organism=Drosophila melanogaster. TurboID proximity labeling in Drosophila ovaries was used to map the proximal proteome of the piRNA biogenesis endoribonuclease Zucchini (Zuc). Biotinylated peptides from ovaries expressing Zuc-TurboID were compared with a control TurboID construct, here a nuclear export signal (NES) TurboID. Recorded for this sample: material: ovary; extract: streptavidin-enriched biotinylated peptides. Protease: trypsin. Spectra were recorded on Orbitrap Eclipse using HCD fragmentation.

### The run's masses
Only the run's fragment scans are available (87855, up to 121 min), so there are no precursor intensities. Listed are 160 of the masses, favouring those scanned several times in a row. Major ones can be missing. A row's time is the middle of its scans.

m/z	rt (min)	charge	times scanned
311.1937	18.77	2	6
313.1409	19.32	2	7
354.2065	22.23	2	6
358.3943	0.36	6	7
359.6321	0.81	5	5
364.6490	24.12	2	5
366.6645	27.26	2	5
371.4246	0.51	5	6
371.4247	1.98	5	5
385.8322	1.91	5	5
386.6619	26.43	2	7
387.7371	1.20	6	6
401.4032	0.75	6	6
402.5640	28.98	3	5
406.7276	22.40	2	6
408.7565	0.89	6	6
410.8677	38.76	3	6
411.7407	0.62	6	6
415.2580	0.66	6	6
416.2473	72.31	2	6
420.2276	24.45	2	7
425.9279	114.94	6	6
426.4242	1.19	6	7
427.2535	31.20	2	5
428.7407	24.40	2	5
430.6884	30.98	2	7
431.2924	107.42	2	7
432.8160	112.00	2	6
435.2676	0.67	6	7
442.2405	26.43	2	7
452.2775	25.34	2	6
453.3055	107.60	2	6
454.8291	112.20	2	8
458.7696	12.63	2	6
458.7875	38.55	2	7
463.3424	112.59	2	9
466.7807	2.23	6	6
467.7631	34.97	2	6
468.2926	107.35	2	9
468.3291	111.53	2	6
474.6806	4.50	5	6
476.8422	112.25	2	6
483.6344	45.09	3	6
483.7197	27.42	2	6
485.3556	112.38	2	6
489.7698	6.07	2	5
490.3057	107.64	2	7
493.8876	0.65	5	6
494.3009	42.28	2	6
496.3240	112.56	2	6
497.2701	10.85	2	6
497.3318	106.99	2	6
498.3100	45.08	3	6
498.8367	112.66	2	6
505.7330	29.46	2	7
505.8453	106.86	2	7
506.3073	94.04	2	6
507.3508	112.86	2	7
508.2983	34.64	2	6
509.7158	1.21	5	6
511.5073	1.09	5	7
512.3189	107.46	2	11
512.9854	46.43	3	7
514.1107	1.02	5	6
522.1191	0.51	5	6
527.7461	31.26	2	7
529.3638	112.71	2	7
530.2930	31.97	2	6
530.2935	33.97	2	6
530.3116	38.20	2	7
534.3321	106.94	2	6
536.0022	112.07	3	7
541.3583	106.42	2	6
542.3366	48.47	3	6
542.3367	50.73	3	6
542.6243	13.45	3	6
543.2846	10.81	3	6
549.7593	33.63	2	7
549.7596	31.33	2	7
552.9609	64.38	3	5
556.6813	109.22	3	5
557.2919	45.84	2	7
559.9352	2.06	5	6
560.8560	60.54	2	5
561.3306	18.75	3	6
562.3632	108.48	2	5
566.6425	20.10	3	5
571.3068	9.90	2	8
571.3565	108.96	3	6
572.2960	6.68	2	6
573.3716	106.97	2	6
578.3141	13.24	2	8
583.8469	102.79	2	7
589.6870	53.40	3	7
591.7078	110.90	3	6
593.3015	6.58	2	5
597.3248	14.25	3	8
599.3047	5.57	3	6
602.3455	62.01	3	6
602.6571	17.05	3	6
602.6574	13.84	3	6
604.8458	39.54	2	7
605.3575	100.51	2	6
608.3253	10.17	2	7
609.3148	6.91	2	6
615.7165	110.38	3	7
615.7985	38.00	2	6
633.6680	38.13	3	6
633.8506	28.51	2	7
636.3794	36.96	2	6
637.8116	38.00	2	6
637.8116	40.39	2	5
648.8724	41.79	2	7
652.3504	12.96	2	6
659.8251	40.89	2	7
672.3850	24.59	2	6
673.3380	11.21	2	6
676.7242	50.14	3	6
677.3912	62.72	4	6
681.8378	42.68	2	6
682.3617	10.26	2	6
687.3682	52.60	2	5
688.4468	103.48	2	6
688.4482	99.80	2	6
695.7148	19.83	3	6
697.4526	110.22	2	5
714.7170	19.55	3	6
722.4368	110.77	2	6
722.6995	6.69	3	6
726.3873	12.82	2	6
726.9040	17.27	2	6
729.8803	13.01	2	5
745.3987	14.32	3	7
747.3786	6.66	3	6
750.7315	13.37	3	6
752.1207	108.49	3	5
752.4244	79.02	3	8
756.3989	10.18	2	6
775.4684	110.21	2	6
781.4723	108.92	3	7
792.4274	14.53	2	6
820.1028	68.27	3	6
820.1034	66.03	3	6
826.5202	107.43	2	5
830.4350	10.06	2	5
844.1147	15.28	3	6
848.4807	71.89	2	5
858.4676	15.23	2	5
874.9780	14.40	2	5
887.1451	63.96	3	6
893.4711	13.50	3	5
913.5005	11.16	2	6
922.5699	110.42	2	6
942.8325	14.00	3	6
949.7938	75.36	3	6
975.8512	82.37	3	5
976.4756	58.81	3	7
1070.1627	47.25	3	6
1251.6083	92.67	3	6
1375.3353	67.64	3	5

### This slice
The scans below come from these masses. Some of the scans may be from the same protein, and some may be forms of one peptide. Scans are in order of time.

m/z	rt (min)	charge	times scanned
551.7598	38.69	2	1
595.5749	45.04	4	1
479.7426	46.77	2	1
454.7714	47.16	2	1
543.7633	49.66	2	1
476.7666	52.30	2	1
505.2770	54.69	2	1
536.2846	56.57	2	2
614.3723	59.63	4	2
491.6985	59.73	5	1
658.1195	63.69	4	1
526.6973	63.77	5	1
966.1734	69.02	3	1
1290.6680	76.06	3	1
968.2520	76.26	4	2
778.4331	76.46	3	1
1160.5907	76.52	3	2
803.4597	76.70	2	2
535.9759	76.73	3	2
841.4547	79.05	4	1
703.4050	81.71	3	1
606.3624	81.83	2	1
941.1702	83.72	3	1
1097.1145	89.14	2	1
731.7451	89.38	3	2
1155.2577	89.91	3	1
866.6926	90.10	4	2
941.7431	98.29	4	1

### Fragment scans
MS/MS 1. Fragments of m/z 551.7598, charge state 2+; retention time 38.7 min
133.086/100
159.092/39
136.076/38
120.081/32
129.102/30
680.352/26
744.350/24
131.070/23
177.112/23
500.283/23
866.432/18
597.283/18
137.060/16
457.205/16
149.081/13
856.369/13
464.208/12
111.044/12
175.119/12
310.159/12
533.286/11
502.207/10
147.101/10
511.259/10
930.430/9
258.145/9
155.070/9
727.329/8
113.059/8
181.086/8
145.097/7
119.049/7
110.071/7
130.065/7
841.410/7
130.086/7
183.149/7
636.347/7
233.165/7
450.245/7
ID: ATWFM(ox)QFR
How sure: near certain, 99%
Protein: Protein white (w, P10090)
Explained peaks: 175.119: y1 +R; 450.245: y3 +QF; 597.283: y4 +M(ox); 744.350: y5 +F; 930.430: y6 +W; 533.286: y4-CH4SO; 680.352: y5-CH4SO; 727.329: y5-NH3; 866.432: y6-CH4SO; 457.205: y6-NH3(2+); 145.097: a2; 120.081: Imm-F; 159.092: Imm-W

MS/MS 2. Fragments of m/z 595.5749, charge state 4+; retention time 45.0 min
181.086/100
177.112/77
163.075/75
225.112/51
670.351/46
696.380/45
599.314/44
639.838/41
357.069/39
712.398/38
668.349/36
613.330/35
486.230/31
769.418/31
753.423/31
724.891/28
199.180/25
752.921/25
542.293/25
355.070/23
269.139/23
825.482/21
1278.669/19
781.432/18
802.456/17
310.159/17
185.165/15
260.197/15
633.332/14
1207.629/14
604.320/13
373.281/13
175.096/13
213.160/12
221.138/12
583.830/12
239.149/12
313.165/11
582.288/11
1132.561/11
ID: no confident match

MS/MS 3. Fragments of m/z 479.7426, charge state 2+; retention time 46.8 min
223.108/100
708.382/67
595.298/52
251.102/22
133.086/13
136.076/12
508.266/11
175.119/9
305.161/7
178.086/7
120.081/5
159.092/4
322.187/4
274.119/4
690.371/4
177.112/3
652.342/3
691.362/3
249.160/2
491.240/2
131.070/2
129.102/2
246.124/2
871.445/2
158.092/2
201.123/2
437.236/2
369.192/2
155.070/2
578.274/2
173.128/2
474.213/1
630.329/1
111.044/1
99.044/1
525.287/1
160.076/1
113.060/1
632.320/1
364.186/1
ID: SYLSWFR
How sure: near certain, 99%
Protein: Protein white (w, P10090)
Explained peaks: 175.119: y1 +R; 322.187: y2 +F; 508.266: y3 +W; 595.298: y4 +S; 708.382: y5 +L; 871.445: y6 +Y; 251.102: b2 +SY; 364.186: b3 +L; 158.092: y1-NH3; 305.161: y2-NH3; 491.240: y3-NH3; 578.274: y4-NH3; 690.371: y5-H2O; 691.362: y5-NH3; 223.108: a2; 173.128: internal-LS-CO; 201.123: internal-LS; 246.124: internal-SW-CO; 274.119: internal-SW; 120.081: Imm-F; 136.076: Imm-Y; 159.092: Imm-W

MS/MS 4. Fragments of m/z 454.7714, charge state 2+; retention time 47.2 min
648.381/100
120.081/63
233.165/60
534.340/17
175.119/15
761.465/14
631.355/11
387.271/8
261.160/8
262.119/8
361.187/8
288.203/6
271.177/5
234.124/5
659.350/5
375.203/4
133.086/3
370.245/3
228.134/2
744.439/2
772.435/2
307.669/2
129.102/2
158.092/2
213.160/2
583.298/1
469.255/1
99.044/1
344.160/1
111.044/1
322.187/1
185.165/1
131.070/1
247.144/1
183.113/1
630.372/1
ID: FINFVLR
How sure: near certain, 99%
Protein: Phosphomannomutase (Pmm2, Q9VTZ6)
Explained peaks: 175.119: y1 +R; 288.203: y2 +L; 387.271: y3 +V; 534.340: y4 +F; 648.381: y5 +N; 761.465: y6 +I; 261.160: b2 +FI; 375.203: b3 +N; 158.092: y1-NH3; 271.177: y2-NH3; 370.245: y3-NH3; 631.355: y5-NH3; 744.439: y6-NH3; 233.165: a2; 185.165: internal-VL-CO; 213.160: internal-VL; 228.134: internal-IN; 234.124: internal-NF-CO; 247.144: internal-FV; 262.119: internal-NF; 361.187: internal-NFV; 120.081: Imm-F

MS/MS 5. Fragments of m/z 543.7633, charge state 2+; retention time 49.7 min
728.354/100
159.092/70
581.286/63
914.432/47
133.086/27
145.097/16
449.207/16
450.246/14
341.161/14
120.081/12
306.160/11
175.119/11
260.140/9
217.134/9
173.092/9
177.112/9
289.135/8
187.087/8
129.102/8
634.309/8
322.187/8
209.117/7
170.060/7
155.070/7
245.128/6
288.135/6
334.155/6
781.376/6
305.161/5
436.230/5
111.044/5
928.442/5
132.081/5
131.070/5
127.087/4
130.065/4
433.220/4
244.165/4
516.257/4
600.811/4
Relative to scan 1, the neutral mass is about 15.99 Da lighter. Shared peaks include scan 1's y1 and y3. Moved by the same mass: scan 1's y4 to 581.286, y5 to 728.354, y6 to 914.432.
ID: ATWFMQFR
How sure: near certain, 99%
Protein: Protein white (w, P10090)
Explained peaks: 175.119: y1 +R; 322.187: y2 +F; 450.246: y3 +Q; 581.286: y4 +M; 728.354: y5 +F; 914.432: y6 +W; 173.092: b2 +AT; 305.161: y2-NH3; 433.220: y3-NH3; 449.207: y6-NH3(2+); 341.161: b3-H2O; 145.097: a2; 260.140: internal-TW-CO; 288.135: internal-TW; 306.160: internal-WF-CO; 334.155: internal-WF; 120.081: Imm-F; 159.092: Imm-W

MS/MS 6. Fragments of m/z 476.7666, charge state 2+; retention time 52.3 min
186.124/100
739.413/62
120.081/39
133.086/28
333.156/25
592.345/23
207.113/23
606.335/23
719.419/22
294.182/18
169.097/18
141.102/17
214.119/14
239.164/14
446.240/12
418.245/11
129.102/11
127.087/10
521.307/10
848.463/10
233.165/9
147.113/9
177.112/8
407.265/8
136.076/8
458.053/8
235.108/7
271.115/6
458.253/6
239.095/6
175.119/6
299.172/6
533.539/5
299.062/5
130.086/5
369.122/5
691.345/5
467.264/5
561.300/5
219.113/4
ID: NVFANLFK
How sure: near certain, 99%
Protein: ADP-ribosylation factor 1 (Arf1, P61209)
Explained peaks: 147.113: y1 +K; 294.182: y2 +F; 407.265: y3 +L; 521.307: y4 +N; 592.345: y5 +A; 739.413: y6 +F; 214.119: b2 +NV; 129.102: y1-H2O; 130.086: y1-NH3; 186.124: a2; 219.113: internal-FA; 299.172: internal-ANL; 333.156: internal-FAN; 446.240: internal-FANL; 120.081: Imm-F

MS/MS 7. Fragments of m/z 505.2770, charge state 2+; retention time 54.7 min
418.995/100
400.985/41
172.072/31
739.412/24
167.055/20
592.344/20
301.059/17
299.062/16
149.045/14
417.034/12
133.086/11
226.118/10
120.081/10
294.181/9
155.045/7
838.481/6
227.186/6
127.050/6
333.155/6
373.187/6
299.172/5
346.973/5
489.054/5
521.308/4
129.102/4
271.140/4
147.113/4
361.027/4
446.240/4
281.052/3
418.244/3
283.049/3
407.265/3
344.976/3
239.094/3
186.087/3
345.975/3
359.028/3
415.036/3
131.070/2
Compared with scan 6, this peptide measures about 57.02 Da heavier. The peaks in common include that scan's y1, y2, y3, y4, y5 and y6. Shifted by that mass: scan 6's b2 to 271.140 (b3 here).
ID: GNVFANLFK
How sure: near certain, 99%
Protein: ADP-ribosylation factor 1 (Arf1, P61209)
Explained peaks: 147.113: y1 +K; 294.181: y2 +F; 407.265: y3 +L; 521.308: y4 +N; 592.344: y5 +A; 739.412: y6 +F; 838.481: y7 +V; 172.072: b2 +GN; 271.140: b3 +V; 129.102: y1-H2O; 155.045: b2-NH3; 299.172: internal-ANL; 333.155: internal-FAN; 446.240: internal-FANL; 120.081: Imm-F

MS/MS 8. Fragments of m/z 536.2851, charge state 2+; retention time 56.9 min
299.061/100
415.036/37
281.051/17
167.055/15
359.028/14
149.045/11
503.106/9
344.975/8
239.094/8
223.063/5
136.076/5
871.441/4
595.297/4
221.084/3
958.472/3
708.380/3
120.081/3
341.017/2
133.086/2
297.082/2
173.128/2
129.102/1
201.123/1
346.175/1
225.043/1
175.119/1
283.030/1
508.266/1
Compared with scan 3, the neutral mass is about 113.09 Da heavier. Recurring here: that scan's y1, y3, y4, y5 and y6.
ID: LSYLSWFR
How sure: very likely, 90%
Protein: Protein white (w, P10090)
Explained peaks: 175.119: y1 +R; 508.266: y3 +WF; 595.297: y4 +S; 708.380: y5 +L; 871.441: y6 +Y; 958.472: y7 +S; 201.123: b2 +LS; 346.175: b3-H2O; 173.128: a2; 120.081: Imm-F; 136.076: Imm-Y

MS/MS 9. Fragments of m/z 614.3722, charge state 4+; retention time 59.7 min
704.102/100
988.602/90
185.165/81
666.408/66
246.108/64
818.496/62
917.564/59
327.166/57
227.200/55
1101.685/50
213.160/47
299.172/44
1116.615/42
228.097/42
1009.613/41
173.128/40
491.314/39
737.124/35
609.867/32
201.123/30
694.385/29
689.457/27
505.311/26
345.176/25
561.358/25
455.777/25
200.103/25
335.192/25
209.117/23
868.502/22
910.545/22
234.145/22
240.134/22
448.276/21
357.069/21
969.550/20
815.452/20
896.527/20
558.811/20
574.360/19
ID: SGTVIGIRGKDAVVLAVEKIITSK
How sure: near certain, 99%
Protein: Proteasome subunit alpha type-3 (Prosalpha7, Q9V5C6)
Explained peaks: 234.145: y2 +SK; 335.192: y3 +T; 448.276: y4 +I; 561.358: y5 +I; 689.457: y6 +K; 818.496: y7 +E; 917.564: y8 +V; 988.602: y9 +A; 1101.685: y10 +L; 666.408: y19(3+); 704.102: y20(3+) +I; 737.124: y21(3+) +V; 246.108: b3 +SGT; 345.176: b4 +V; 228.097: b3-H2O; 327.166: b4-H2O; 609.867: precursor-H2O(4+); 173.128: internal-TV-CO; 185.165: internal-VI-CO; 201.123: internal-TV; 213.160: internal-VI

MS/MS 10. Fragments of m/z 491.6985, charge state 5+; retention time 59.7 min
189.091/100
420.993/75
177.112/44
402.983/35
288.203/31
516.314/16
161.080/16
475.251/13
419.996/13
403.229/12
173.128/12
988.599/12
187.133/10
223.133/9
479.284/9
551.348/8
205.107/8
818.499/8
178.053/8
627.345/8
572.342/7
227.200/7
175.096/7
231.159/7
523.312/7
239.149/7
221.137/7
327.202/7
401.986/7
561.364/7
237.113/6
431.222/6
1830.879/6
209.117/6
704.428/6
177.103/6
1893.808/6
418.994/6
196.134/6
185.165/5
The same neutral mass as scan 9, at another charge and at about the same time. Recurring here: that scan's y5, y7 and y9.
ID: SGTVIGIRGKDAVVLAVEKIITSK
How sure: toss-up, 60%
Protein: Proteasome subunit alpha type-3 (Prosalpha7, Q9V5C6), if the peptide is right
Explained peaks: 561.364: y5; 818.499: y7 +EK; 988.599: y9 +AV; 551.348: y10(2+) +L

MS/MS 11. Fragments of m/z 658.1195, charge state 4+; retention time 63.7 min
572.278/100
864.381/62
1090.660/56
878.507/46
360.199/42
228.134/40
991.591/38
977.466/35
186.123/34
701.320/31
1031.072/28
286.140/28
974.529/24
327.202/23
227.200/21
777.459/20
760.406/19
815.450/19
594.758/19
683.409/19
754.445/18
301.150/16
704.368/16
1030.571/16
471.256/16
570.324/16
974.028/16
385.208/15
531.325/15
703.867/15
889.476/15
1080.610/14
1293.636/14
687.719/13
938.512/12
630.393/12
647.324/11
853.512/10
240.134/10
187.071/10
ID: GKDAVVLAVEKIITSKLYEPDAGGR
How sure: near certain, 99%
Protein: Proteasome subunit alpha type-3 (Prosalpha7, Q9V5C6)
Explained peaks: 360.199: y4; 572.278: y6 +PD; 701.320: y7 +E; 864.381: y8 +Y; 977.466: y9 +L; 1293.636: y12 +TSK; 647.324: y12(2+); 703.867: y13(2+) +I; 760.406: y14(2+) +I; 938.512: y17(2+) +VEK; 974.028: y18(2+) +A; 1030.571: y19(2+) +L; 815.450: y23(3+); 186.123: b2 +GK; 301.150: b3 +D; 471.256: b5 +AV; 570.324: b6 +V; 683.409: b7 +L; 754.445: b8 +A; 853.512: b9 +V; 187.071: internal-DA; 286.140: internal-DAV; 385.208: internal-DAVV; 704.368: y13(2+) iso1; 974.529: y18(2+) iso1; 1031.072: y19(2+) iso1

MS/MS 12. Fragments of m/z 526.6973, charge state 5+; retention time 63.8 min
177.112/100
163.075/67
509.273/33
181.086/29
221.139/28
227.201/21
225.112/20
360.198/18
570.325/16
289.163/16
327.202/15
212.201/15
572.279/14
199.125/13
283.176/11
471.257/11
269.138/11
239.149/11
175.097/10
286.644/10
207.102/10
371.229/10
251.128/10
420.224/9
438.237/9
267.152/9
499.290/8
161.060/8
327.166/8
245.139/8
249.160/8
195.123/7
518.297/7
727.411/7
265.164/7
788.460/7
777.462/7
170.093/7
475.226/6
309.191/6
The same neutral mass as scan 11, in a different charge state and at about the same time. Shared peaks include that scan's b5, b6, y4 and y6.
ID: GKDAVVLAVEKIITSKLYEPDAGGR
How sure: very likely, 90%
Protein: Proteasome subunit alpha type-3 (Prosalpha7, Q9V5C6)
Explained peaks: 289.163: y3 +GGR; 360.198: y4 +A; 475.226: y5 +D; 572.279: y6 +P; 286.644: y6(2+); 471.257: b5; 570.325: b6 +V

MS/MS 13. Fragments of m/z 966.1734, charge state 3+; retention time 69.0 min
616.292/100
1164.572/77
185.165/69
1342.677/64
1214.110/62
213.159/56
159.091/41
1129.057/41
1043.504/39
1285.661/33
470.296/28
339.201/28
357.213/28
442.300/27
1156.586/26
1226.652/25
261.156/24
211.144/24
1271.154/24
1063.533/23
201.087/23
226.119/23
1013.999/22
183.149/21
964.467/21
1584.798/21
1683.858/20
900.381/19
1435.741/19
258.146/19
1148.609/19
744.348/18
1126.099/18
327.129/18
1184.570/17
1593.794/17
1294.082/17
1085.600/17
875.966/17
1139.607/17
ID: LVGSLVAMVVSDRVADQLGLEQPEENK
How sure: near certain, 99%
Protein: LD43650p (Mtch, Q9V3Y4)
Explained peaks: 261.156: y2 +NK; 616.292: y5 +PEE; 744.348: y6 +Q; 1043.504: y9 +GLE; 1156.586: y10 +L; 964.467: y17(2+); 1013.999: y18(2+) +V; 1063.533: y19(2+) +V; 1129.057: y20(2+) +M; 1164.572: y21(2+) +A; 1214.110: y22(2+) +V; 1342.677: y25(2+) +GSL; 213.159: b2 +LV; 357.213: b4 +GS; 470.296: b5 +L; 339.201: b4-H2O; 185.165: a2; 442.300: a5; 226.119: internal-QP; 258.146: internal-GSL

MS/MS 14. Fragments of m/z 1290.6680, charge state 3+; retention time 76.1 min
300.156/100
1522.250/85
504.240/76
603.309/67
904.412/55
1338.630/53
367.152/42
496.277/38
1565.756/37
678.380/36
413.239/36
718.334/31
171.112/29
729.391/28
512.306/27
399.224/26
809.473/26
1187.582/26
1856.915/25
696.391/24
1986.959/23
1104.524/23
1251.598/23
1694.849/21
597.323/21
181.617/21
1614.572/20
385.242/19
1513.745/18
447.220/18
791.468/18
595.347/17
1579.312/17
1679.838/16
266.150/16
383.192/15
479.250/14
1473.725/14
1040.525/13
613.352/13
ID: LGEIVTTIPTIGFNVETVEYKNISFTVWDVGGQDK
How sure: near certain, 99%
Protein: ADP-ribosylation factor 1 (Arf1, P61209)
Explained peaks: 447.220: y4; 504.240: y5 +G; 603.309: y6 +V; 718.334: y7 +D; 904.412: y8 +W; 1104.524: y10 +TV; 1251.598: y11 +F; 1338.630: y12 +S; 1565.756: y14 +NI; 1856.915: y16 +YK; 1473.725: y26(2+); 1522.250: y27(2+) +P; 1679.838: y30(2+) +TTI; 171.112: b2 +LG; 300.156: b3 +E; 413.239: b4 +I; 512.306: b5 +V; 613.352: b6 +T; 1513.745: y27-NH3(2+); 595.347: b6-H2O; 696.391: b7-H2O; 809.473: b8-H2O; 385.242: a4; 399.224: internal-GEIV

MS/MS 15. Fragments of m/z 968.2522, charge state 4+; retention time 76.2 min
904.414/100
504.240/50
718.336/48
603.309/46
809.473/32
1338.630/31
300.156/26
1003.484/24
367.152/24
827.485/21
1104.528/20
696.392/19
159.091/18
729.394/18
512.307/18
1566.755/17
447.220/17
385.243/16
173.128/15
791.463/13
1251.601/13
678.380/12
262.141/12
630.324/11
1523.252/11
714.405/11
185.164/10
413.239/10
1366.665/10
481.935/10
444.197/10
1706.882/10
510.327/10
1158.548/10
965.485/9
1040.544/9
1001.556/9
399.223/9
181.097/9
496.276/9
The same neutral mass as scan 14, in a different charge state and at about the same time. The peaks in common include that scan's y4, y5, y6, y7, y8, y10, y11 and y12.
ID: LGEIVTTIPTIGFNVETVEYKNISFTVWDVGGQDK
How sure: very likely, 90%
Protein: ADP-ribosylation factor 1 (Arf1, P61209)
Explained peaks: 262.141: y2 +DK; 447.220: y4 +GQ; 504.240: y5 +G; 603.309: y6 +V; 718.336: y7 +D; 904.414: y8 +W; 1003.484: y9 +V; 1104.528: y10 +T; 1251.601: y11 +F; 1338.630: y12 +S; 1366.665: y24(2+); 300.156: b3 +LGE; 413.239: b4 +I; 512.307: b5 +V; 714.405: b7 +TT; 827.485: b8 +I; 444.197: y8-NH3(2+); 696.392: b7-H2O; 809.473: b8-H2O; 385.243: a4; 399.223: internal-GEIV; 630.324: internal-PTIGFN; 159.091: Imm-W

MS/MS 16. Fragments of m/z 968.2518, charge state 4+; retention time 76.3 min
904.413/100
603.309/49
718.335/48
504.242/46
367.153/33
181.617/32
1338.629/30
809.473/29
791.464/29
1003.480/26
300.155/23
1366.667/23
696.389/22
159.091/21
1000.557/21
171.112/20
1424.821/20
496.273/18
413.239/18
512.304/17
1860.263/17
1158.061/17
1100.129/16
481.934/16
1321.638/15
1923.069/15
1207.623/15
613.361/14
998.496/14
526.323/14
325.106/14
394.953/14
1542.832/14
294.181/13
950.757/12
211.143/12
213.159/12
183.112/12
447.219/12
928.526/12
Same precursor as scan 15 and at about the same time. Recurring here: scan 15's y4, y5, y6, y7, y8, y9, y12 and y24(2+).
ID: LGEIVTTIPTIGFNVETVEYKNISFTVWDVGGQDK
How sure: very likely, 90%
Protein: ADP-ribosylation factor 1 (Arf1, P61209)
Explained peaks: 447.219: y4; 504.242: y5 +G; 603.309: y6 +V; 718.335: y7 +D; 904.413: y8 +W; 1003.480: y9 +V; 1338.629: y12 +SFT; 1158.061: y20(2+); 1366.667: y24(2+); 171.112: b2 +LG; 300.155: b3 +E; 413.239: b4 +I; 512.304: b5 +V; 696.389: b7-H2O; 809.473: b8-H2O; 211.143: internal-IP; 213.159: internal-IV; 159.091: Imm-W

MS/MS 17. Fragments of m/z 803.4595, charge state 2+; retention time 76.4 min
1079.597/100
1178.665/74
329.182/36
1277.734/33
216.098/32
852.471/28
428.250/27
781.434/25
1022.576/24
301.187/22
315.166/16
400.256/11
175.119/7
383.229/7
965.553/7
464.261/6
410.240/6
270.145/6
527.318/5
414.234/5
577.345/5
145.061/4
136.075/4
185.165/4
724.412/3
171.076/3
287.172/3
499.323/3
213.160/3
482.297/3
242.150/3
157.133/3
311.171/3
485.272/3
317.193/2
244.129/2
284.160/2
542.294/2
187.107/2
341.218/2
ID: SGAIVVGGLAGFIFAAR
How sure: near certain, 99%
Protein: MICOS complex subunit (Mic26-27, Q9VEY5)
Explained peaks: 175.119: y1 +R; 317.193: y3 +AA; 464.261: y4 +F; 577.345: y5 +I; 724.412: y6 +F; 781.434: y7 +G; 852.471: y8 +A; 965.553: y9 +L; 1022.576: y10 +G; 1079.597: y11 +G; 1178.665: y12 +V; 1277.734: y13 +V; 145.061: b2 +SG; 216.098: b3 +A; 329.182: b4 +I; 428.250: b5 +V; 527.318: b6 +V; 311.171: b4-H2O; 410.240: b5-H2O; 301.187: a4; 400.256: a5; 499.323: a6; 185.165: internal-IV-CO; 213.160: internal-IV; 242.150: internal-GAI; 341.218: internal-GAIV

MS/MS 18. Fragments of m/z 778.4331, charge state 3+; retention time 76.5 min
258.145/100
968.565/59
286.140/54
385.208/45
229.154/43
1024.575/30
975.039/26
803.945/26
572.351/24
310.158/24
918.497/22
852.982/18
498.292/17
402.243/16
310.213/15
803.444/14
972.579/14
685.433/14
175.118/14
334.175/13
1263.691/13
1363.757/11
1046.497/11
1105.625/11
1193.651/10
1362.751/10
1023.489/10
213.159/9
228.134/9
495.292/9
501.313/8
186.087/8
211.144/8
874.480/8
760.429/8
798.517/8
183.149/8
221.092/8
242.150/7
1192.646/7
ID: (cam)-DIVLMVSGVVASHPFHVISLR
How sure: toss-up, 60%
Competing matches: D(cam)IVLMVSGVVASHPFHVISLR, long shot, 10%
Positional isomers that this scan does not fully resolve.
Protein: LD43650p (Mtch, Q9V3Y4), if the peptide is right
Explained peaks (first sequence): 175.118: y1 +R; 968.565: y8; 1105.625: y9 +H; 1192.646: y10 +S; 1263.691: y11 +A; 1362.751: y12 +V; 803.444: y15(2+) +SGV; 852.982: y16(2+) +V; 918.497: y17(2+) +M; 975.039: y18(2+) +L; 1024.575: y19(2+) +V; 286.140: b2 +(cam)-DI; 385.208: b3 +V; 498.292: b4 +L; 258.145: a2; 213.159: internal-IV; 803.945: y15(2+) iso1; 1193.651: y10 iso1; 1363.757: y12 iso1

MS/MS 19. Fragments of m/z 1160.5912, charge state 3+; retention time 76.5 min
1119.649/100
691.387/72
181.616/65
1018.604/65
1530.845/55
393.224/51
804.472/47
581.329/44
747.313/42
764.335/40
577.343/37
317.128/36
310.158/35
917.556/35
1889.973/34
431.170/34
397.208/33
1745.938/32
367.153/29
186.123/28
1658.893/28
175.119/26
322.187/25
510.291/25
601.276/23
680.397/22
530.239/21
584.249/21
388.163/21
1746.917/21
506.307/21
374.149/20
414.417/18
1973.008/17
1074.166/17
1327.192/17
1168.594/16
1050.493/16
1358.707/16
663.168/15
ID: NVC(cam)GVAYPGELLAVM(ox)GSSGAGK(bio)TTLLNALAFR
How sure: likely, 70%
Competing matches: NVC(cam)GVAYP(ox)GELLAVMGSSGAGK(bio)TTLLNALAFR, long shot, 20%
Positional isomers that this scan does not fully resolve.
Protein: Protein white (w, P10090)
Explained peaks (first sequence): 175.119: y1 +R; 322.187: y2 +F; 393.224: y3 +A; 506.307: y4 +L; 577.343: y5 +A; 691.387: y6 +N; 804.472: y7 +L; 917.556: y8 +L; 1018.604: y9 +T; 1119.649: y10 +T; 1530.845: y12 +GK(bio); 1658.893: y14 +GA; 1745.938: y15 +S; 1889.973: y17 +GS; 1358.707: y25(2+); 374.149: b3 +NVC(cam); 431.170: b4 +G; 530.239: b5 +V; 601.276: b6 +A; 764.335: b7 +Y; 584.249: b6-NH3; 747.313: b7-NH3; 186.123: a2; 317.128: internal-VC(cam)G; 388.163: internal-C(cam)GVA; 397.208: internal-PGEL; 510.291: internal-PGELL; 581.329: internal-PGELLA

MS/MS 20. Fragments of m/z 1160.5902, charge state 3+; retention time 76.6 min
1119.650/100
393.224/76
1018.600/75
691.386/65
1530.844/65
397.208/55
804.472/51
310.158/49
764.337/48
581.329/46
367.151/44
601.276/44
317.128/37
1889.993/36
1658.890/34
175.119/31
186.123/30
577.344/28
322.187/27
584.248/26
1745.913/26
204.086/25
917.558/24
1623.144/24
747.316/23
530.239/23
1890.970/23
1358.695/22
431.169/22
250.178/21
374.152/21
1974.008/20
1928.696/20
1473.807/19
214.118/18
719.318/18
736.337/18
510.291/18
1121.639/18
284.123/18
ID: NVC(cam)GVAYPGELLAVM(ox)GSSGAGK(bio)TTLLNALAFR
How sure: likely, 65%
Competing matches: NVC(cam)GVAYP(ox)GELLAVMGSSGAGK(bio)TTLLNALAFR, long shot, 25%
Positional isomers that this scan does not fully resolve.
Protein: Protein white (w, P10090)
Explained peaks (first sequence): 175.119: y1 +R; 322.187: y2 +F; 393.224: y3 +A; 577.344: y5 +AL; 691.386: y6 +N; 804.472: y7 +L; 917.558: y8 +L; 1018.600: y9 +T; 1119.650: y10 +T; 1530.844: y12 +GK(bio); 1658.890: y14 +GA; 1889.993: y17 +GSS; 214.118: b2 +NV; 374.152: b3 +C(cam); 431.169: b4 +G; 530.239: b5 +V; 601.276: b6 +A; 764.337: b7 +Y; 584.248: b6-NH3; 747.316: b7-NH3; 186.123: a2; 284.123: internal-PGE; 317.128: internal-VC(cam)G; 397.208: internal-PGEL; 510.291: internal-PGELL; 581.329: internal-PGELLA

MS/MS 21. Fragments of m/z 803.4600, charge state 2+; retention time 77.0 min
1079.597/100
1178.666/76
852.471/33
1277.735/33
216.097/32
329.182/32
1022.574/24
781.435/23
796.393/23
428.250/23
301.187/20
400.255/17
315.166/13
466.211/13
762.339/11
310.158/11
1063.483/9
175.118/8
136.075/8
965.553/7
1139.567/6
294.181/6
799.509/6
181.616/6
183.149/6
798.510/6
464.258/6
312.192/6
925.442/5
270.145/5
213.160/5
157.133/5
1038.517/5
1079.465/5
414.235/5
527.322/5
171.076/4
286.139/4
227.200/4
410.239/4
The same precursor as scan 17. Shared peaks include scan 17's y4, y7, y8, y9, y10, y11, y12 and y13.
ID: SGAIVVGGLAGFIFAAR
How sure: near certain, 99%
Protein: MICOS complex subunit (Mic26-27, Q9VEY5)
Explained peaks: 175.118: y1 +R; 464.258: y4 +FAA; 781.435: y7 +GFI; 852.471: y8 +A; 965.553: y9 +L; 1022.574: y10 +G; 1079.597: y11 +G; 1178.666: y12 +V; 1277.735: y13 +V; 216.097: b3 +SGA; 329.182: b4 +I; 428.250: b5 +V; 527.322: b6 +V; 410.239: b5-H2O; 301.187: a4; 400.255: a5; 213.160: internal-IV

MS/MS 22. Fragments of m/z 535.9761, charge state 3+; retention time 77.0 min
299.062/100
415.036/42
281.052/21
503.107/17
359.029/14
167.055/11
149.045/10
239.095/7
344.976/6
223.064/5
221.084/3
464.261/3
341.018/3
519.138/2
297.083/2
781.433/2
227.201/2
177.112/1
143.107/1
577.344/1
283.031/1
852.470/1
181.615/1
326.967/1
Same neutral mass as scan 21, at another charge and at about the same time. The peaks in common include scan 21's y4, y7 and y8.
ID: SGAIVVGGLAGFIFAAR
How sure: very likely, 90%
Protein: MICOS complex subunit (Mic26-27, Q9VEY5)
Explained peaks: 464.261: y4; 577.344: y5 +I; 781.433: y7 +GF; 852.470: y8 +A

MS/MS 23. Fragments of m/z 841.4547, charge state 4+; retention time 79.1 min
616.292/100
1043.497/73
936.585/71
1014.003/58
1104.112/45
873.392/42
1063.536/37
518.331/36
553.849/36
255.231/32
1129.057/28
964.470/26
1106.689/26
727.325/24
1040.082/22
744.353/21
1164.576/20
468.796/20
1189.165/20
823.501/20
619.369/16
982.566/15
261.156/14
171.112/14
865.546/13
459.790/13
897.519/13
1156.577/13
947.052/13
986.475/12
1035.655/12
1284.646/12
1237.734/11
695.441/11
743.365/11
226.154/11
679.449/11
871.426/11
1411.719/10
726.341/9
Compared with scan 13, this peptide measures about 466.29 Da heavier. Shared peaks include that scan's y6, y9, y10, y17(2+), y18(2+), y19(2+), y20(2+) and y21(2+). Shifted by that mass: that scan's b2 to 679.449 (b7 here), b4 to 823.501 (b9 here), b5 to 936.585 (b10 here).
ID: GLAPKLVGSLVAMVVSDRVADQLGLEQPEENK
How sure: near certain, 99%
Protein: LD43650p (Mtch, Q9V3Y4)
Explained peaks: 261.156: y2 +NK; 616.292: y5 +PEE; 744.353: y6 +Q; 873.392: y7 +E; 986.475: y8 +L; 1043.497: y9 +G; 1156.577: y10 +L; 1284.646: y11 +Q; 964.470: y17(2+); 1014.003: y18(2+) +V; 1063.536: y19(2+) +V; 1129.057: y20(2+) +M; 1164.576: y21(2+) +A; 171.112: b2 +GL; 679.449: b7; 823.501: b9 +GS; 936.585: b10 +L; 468.796: b10(2+); 1035.655: b11 +V; 518.331: b11(2+); 1106.689: b12 +A; 553.849: b12(2+); 1237.734: b13 +M; 619.369: b13(2+); 897.519: b18(2+); 947.052: b19(2+) +V; 982.566: b20(2+) +A; 1040.082: b21(2+) +D; 1104.112: b22(2+) +Q; 1189.165: b24(2+) +LG; 726.341: y6-H2O; 727.325: y6-NH3; 459.790: b10-H2O(2+); 226.154: internal-PK

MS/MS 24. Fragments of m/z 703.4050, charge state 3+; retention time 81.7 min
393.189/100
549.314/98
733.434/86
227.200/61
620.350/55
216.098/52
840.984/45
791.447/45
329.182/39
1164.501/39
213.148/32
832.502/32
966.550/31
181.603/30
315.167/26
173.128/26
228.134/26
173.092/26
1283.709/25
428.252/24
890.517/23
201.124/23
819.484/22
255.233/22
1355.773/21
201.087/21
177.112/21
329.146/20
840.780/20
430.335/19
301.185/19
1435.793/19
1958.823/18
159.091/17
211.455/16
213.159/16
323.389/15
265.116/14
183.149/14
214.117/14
Compared with scan 21, the neutral mass is about 502.29 Da heavier. Recurring here: scan 21's b3, b4 and b5. Shifted by that mass: scan 21's y4 to 966.550 (y9 here).
ID: SGAIVVGGLAGFIFAARGGFIK
How sure: very likely, 90%
Protein: MICOS complex subunit (Mic26-27, Q9VEY5)
Explained peaks: 819.484: y8; 966.550: y9 +F; 791.447: y16(2+); 840.984: y17(2+) +V; 890.517: y18(2+) +V; 216.098: b3 +SGA; 329.182: b4 +I; 428.252: b5 +V; 301.185: a4; 214.117: internal-VGG; 228.134: internal-GGL

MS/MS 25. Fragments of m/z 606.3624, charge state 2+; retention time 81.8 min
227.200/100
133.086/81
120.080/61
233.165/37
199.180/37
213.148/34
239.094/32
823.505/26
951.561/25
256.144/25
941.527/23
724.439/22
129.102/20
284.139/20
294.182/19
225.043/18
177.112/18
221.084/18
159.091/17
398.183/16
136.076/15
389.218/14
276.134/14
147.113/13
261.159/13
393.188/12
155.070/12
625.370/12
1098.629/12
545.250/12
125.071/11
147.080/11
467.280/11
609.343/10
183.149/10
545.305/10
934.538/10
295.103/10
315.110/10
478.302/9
ID: IFQVVFALFK
How sure: near certain, 99%
Protein: LD41874p (Dmel\CG10237, Q9VIW5)
Explained peaks: 147.113: y1 +K; 294.182: y2 +F; 478.302: y4 +AL; 625.370: y5 +F; 724.439: y6 +V; 823.505: y7 +V; 951.561: y8 +Q; 1098.629: y9 +F; 261.159: b2 +IF; 389.218: b3 +Q; 129.102: y1-H2O; 934.538: y8-NH3; 233.165: a2; 120.080: Imm-F

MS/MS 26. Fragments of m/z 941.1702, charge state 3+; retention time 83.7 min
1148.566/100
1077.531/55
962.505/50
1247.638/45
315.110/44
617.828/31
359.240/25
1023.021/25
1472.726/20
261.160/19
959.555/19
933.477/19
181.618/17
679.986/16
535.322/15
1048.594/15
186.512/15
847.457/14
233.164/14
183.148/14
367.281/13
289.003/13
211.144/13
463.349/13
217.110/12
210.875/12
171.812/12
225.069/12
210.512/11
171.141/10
ID: IFTIEKNIGM(ox)AVAGLVADGNFVADIAR
How sure: very likely, 90%
Protein: Proteasome subunit alpha type-3 (Prosalpha7, Q9V5C6)
Explained peaks: 359.240: y3 +IAR; 962.505: y9; 1077.531: y10 +D; 1148.566: y11 +A; 1247.638: y12 +V; 261.160: b2 +IF; 959.555: b8; 617.828: b11(2+) +GM(ox)A; 233.164: a2

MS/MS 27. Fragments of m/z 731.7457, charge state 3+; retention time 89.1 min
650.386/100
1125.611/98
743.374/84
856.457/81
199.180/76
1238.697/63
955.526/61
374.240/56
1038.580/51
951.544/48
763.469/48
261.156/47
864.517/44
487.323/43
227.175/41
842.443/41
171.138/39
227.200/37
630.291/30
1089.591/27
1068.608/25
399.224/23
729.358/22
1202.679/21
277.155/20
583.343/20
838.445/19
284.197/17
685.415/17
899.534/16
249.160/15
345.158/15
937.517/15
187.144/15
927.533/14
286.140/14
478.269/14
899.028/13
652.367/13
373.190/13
ID: LLGDLAC(cam)LVLSSSTIYILNK
How sure: near certain, 99%
Protein: LD43650p (Mtch, Q9V3Y4)
Explained peaks: 261.156: y2 +NK; 374.240: y3 +L; 487.323: y4 +I; 650.386: y5 +Y; 763.469: y6 +I; 864.517: y7 +T; 951.544: y8 +S; 1038.580: y9 +S; 1125.611: y10 +S; 1238.697: y11 +L; 227.175: b2 +LL; 284.197: b3 +G; 399.224: b4 +D; 583.343: b6 +LA; 743.374: b7 +C(cam); 856.457: b8 +L; 955.526: b9 +V; 1068.608: b10 +L; 838.445: b8-H2O; 937.517: b9-H2O; 199.180: a2; 927.533: a9; 249.160: internal-IY-CO; 277.155: internal-IY; 286.140: internal-LGD; 345.158: internal-LAC(cam); 373.190: internal-C(cam)LV

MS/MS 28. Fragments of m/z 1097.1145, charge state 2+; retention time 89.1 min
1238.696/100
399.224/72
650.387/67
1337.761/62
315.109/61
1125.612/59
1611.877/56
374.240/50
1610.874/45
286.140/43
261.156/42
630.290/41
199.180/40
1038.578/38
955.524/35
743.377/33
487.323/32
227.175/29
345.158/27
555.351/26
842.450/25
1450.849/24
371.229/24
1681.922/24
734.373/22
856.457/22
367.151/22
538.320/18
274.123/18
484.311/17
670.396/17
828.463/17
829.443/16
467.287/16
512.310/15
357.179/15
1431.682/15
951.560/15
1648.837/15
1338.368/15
Same neutral mass as scan 27, at another charge and at about the same time. Shared peaks include scan 27's y2, y3, y4, y5, y8, y9, y10 and y11.
ID: LLGDLAC(cam)LVLSSSTIYILNK
How sure: near certain, 99%
Protein: LD43650p (Mtch, Q9V3Y4)
Explained peaks: 261.156: y2 +NK; 374.240: y3 +L; 487.323: y4 +I; 650.387: y5 +Y; 951.560: y8 +STI; 1038.578: y9 +S; 1125.612: y10 +S; 1238.696: y11 +L; 1337.761: y12 +V; 1450.849: y13 +L; 1610.874: y14 +C(cam); 1681.922: y15 +A; 227.175: b2 +LL; 399.224: b4 +GD; 512.310: b5 +L; 743.377: b7 +AC(cam); 856.457: b8 +L; 955.524: b9 +V; 199.180: a2; 371.229: a4; 484.311: a5; 828.463: a8; 274.123: internal-C(cam)L; 286.140: internal-LGD; 345.158: internal-LAC(cam); 357.179: internal-GDLA; 1611.877: y14 iso1

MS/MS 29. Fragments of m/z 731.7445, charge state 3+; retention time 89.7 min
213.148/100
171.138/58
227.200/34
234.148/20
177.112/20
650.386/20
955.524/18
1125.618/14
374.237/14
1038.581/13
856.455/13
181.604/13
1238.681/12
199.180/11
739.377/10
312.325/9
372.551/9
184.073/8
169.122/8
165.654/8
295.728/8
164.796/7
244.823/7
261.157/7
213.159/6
Same neutral mass as scan 28, at another charge. Shared peaks include that scan's b8, b9, y2, y3, y5, y9, y10 and y11.
ID: LLGDLAC(cam)LVLSSSTIYILNK
How sure: very likely, 90%
Protein: LD43650p (Mtch, Q9V3Y4)
Explained peaks: 261.157: y2 +NK; 374.237: y3 +L; 650.386: y5 +YI; 1038.581: y9; 1125.618: y10 +S; 1238.681: y11 +L; 856.455: b8; 955.524: b9 +V; 199.180: a2

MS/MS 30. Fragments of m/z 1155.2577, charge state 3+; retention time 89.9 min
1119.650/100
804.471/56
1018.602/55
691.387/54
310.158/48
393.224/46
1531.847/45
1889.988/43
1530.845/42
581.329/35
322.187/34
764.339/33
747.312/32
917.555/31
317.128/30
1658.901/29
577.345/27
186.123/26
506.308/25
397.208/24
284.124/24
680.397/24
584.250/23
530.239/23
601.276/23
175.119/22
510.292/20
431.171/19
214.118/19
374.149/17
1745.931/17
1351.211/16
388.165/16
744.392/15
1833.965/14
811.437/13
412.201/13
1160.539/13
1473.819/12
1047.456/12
ID: NVC(cam)GVAYPGELLAVMGSSGAGK(bio)TTLLNALAFR
How sure: very likely, 90%
Protein: Protein white (w, P10090)
Explained peaks: 175.119: y1 +R; 322.187: y2 +F; 393.224: y3 +A; 506.308: y4 +L; 577.345: y5 +A; 691.387: y6 +N; 804.471: y7 +L; 917.555: y8 +L; 1018.602: y9 +T; 1119.650: y10 +T; 1473.819: y11 +K(bio); 1530.845: y12 +G; 1658.901: y14 +GA; 1745.931: y15 +S; 1889.988: y17 +GS; 214.118: b2 +NV; 374.149: b3 +C(cam); 431.171: b4 +G; 530.239: b5 +V; 601.276: b6 +A; 764.339: b7 +Y; 1047.456: b10 +PGE; 1160.539: b11 +L; 584.250: b6-NH3; 747.312: b7-NH3; 186.123: a2; 284.124: internal-PGE; 317.128: internal-VC(cam)G; 388.165: internal-C(cam)GVA; 397.208: internal-PGEL; 412.201: internal-GK(bio); 510.292: internal-PGELL; 581.329: internal-PGELLA; 1531.847: y12 iso1

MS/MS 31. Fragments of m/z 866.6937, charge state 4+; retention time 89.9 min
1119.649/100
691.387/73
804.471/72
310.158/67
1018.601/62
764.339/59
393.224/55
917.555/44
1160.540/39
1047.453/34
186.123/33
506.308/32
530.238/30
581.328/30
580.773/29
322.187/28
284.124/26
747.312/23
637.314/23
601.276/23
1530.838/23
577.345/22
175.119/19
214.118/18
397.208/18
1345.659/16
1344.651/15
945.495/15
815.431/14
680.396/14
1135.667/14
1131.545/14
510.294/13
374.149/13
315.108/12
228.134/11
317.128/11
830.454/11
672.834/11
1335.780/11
The same neutral mass as scan 30, at another charge and at about the same time. Recurring here: that scan's y4, y5, y6, y7, y8, y9, y10 and y12.
ID: NVC(cam)GVAYPGELLAVMGSSGAGK(bio)TTLLNALAFR
How sure: very likely, 90%
Protein: Protein white (w, P10090)
Explained peaks: 175.119: y1 +R; 322.187: y2 +F; 393.224: y3 +A; 506.308: y4 +L; 577.345: y5 +A; 691.387: y6 +N; 804.471: y7 +L; 917.555: y8 +L; 1018.601: y9 +T; 1119.649: y10 +T; 1530.838: y12 +GK(bio); 945.495: y17(2+); 214.118: b2 +NV; 374.149: b3 +C(cam); 530.238: b5 +GV; 601.276: b6 +A; 764.339: b7 +Y; 1047.453: b10 +PGE; 1160.540: b11 +L; 1344.651: b13 +LA; 747.312: b7-NH3; 186.123: a2; 228.134: internal-LN; 284.124: internal-PGE; 317.128: internal-VC(cam)G; 397.208: internal-PGEL; 510.294: internal-PGELL; 581.328: internal-PGELLA; 1345.659: b13 iso1

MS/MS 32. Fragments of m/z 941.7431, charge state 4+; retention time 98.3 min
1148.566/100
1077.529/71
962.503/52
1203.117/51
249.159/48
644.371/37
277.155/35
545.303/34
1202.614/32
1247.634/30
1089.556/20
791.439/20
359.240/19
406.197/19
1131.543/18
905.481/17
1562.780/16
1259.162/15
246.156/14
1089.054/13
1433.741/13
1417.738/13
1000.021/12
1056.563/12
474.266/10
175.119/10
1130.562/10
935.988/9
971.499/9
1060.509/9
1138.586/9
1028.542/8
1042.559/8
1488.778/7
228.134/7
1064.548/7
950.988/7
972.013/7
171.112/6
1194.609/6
Compared with scan 26, the neutral mass is about 942.45 Da heavier. Shared peaks include scan 26's y3, y9, y10, y11 and y12. Shifted by that mass, divided by the ion's charge: that scan's b11(2+) to 1089.054 (b20(2+) here).
ID: LYEPDAGGRIFTIEKNIGMAVAGLVADGNFVADIAR
How sure: near certain, 99%
Protein: Proteasome subunit alpha type-3 (Prosalpha7, Q9V5C6)
Explained peaks: 175.119: y1 +R; 246.156: y2 +A; 359.240: y3 +I; 474.266: y4 +D; 545.303: y5 +A; 644.371: y6 +V; 791.439: y7 +F; 905.481: y8 +N; 962.503: y9 +G; 1077.529: y10 +D; 1148.566: y11 +A; 1247.634: y12 +V; 1417.738: y14 +GL; 1488.778: y15 +A; 277.155: b2 +LY; 406.197: b3 +E; 1433.741: b13; 1562.780: b14 +E; 1089.054: b20(2+); 1138.586: b21(2+) +V; 1202.614: b23(2+) +AG; 1259.162: b24(2+) +L; 1060.509: y10-NH3; 1130.562: y11-H2O; 1131.543: y11-NH3; 972.013: y20-NH3(2+); 1028.542: y21-H2O(2+); 950.988: b17-NH3(2+); 249.159: a2; 171.112: internal-IG; 228.134: internal-NI; 1089.556: b20(2+) iso1; 1203.117: b23(2+) iso1

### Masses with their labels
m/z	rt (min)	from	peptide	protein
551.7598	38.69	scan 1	ATWFM(ox)QFR	w
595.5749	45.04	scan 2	unlabelled	-
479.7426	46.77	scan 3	SYLSWFR	w
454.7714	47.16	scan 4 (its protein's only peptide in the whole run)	FINFVLR	Pmm2 (rests on one peptide)
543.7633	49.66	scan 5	ATWFMQFR	w
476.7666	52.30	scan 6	NVFANLFK	Arf1
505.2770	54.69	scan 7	GNVFANLFK	Arf1
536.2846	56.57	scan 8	LSYLSWFR	w
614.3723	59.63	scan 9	SGTVIGIRGKDAVVLAVEKIITSK	Prosalpha7
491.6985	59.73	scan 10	SGTVIGIRGKDAVVLAVEKIITSK (uncertain)	Prosalpha7, if the peptide is right
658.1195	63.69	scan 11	GKDAVVLAVEKIITSKLYEPDAGGR	Prosalpha7
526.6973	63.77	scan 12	GKDAVVLAVEKIITSKLYEPDAGGR	Prosalpha7
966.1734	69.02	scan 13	LVGSLVAMVVSDRVADQLGLEQPEENK	Mtch
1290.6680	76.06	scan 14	LGEIVTTIPTIGFNVETVEYKNISFTVWDVGGQDK	Arf1
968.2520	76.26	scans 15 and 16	LGEIVTTIPTIGFNVETVEYKNISFTVWDVGGQDK	Arf1
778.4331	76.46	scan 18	(cam)-DIVLMVSGVVASHPFHVISLR (uncertain)	Mtch, if the peptide is right
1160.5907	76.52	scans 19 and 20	NVC(cam)GVAYPGELLAVM(ox)GSSGAGK(bio)TTLLNALAFR (site uncertain)	w
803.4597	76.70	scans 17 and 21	SGAIVVGGLAGFIFAAR	Mic26-27
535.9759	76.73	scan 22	SGAIVVGGLAGFIFAAR	Mic26-27
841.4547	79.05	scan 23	GLAPKLVGSLVAMVVSDRVADQLGLEQPEENK	Mtch
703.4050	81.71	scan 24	SGAIVVGGLAGFIFAARGGFIK	Mic26-27
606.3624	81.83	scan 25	IFQVVFALFK	LD41874p (Q9VIW5)
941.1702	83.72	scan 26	IFTIEKNIGM(ox)AVAGLVADGNFVADIAR	Prosalpha7
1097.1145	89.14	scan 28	LLGDLAC(cam)LVLSSSTIYILNK	Mtch
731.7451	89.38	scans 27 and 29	LLGDLAC(cam)LVLSSSTIYILNK	Mtch
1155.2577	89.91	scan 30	NVC(cam)GVAYPGELLAVMGSSGAGK(bio)TTLLNALAFR	w
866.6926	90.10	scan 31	NVC(cam)GVAYPGELLAVMGSSGAGK(bio)TTLLNALAFR	w
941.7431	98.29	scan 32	LYEPDAGGRIFTIEKNIGMAVAGLVADGNFVADIAR	Prosalpha7

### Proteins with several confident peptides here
- Scans 1, 3, 5, 8, 19, 20, 30 and 31: 4 peptides of Protein white (w, P10090). These scans cover residues 115-146, 407-414 and 604-611 of its 687 residues.
- Scans 6, 7, 14, 15 and 16: 3 peptides of ADP-ribosylation factor 1 (Arf1, P61209). These scans cover residues 2-10 and 39-73 of its 182 residues.
- Scans 9, 11, 12, 26 and 32: 4 peptides of Proteasome subunit alpha type-3 (Prosalpha7, Q9V5C6). These scans cover residues 34-93 of its 253 residues. Scan 10 may belong here too.
- Scans 13, 23, 27, 28 and 29: 3 peptides of LD43650p (Mtch, Q9V3Y4). These scans cover residues 86-117 and 197-216 of its 316 residues. Scan 18 may belong here too.
- Scans 17, 21, 22 and 24: 2 peptides of MICOS complex subunit (Mic26-27, Q9VEY5). These scans cover residues 121-142 of its 226 residues.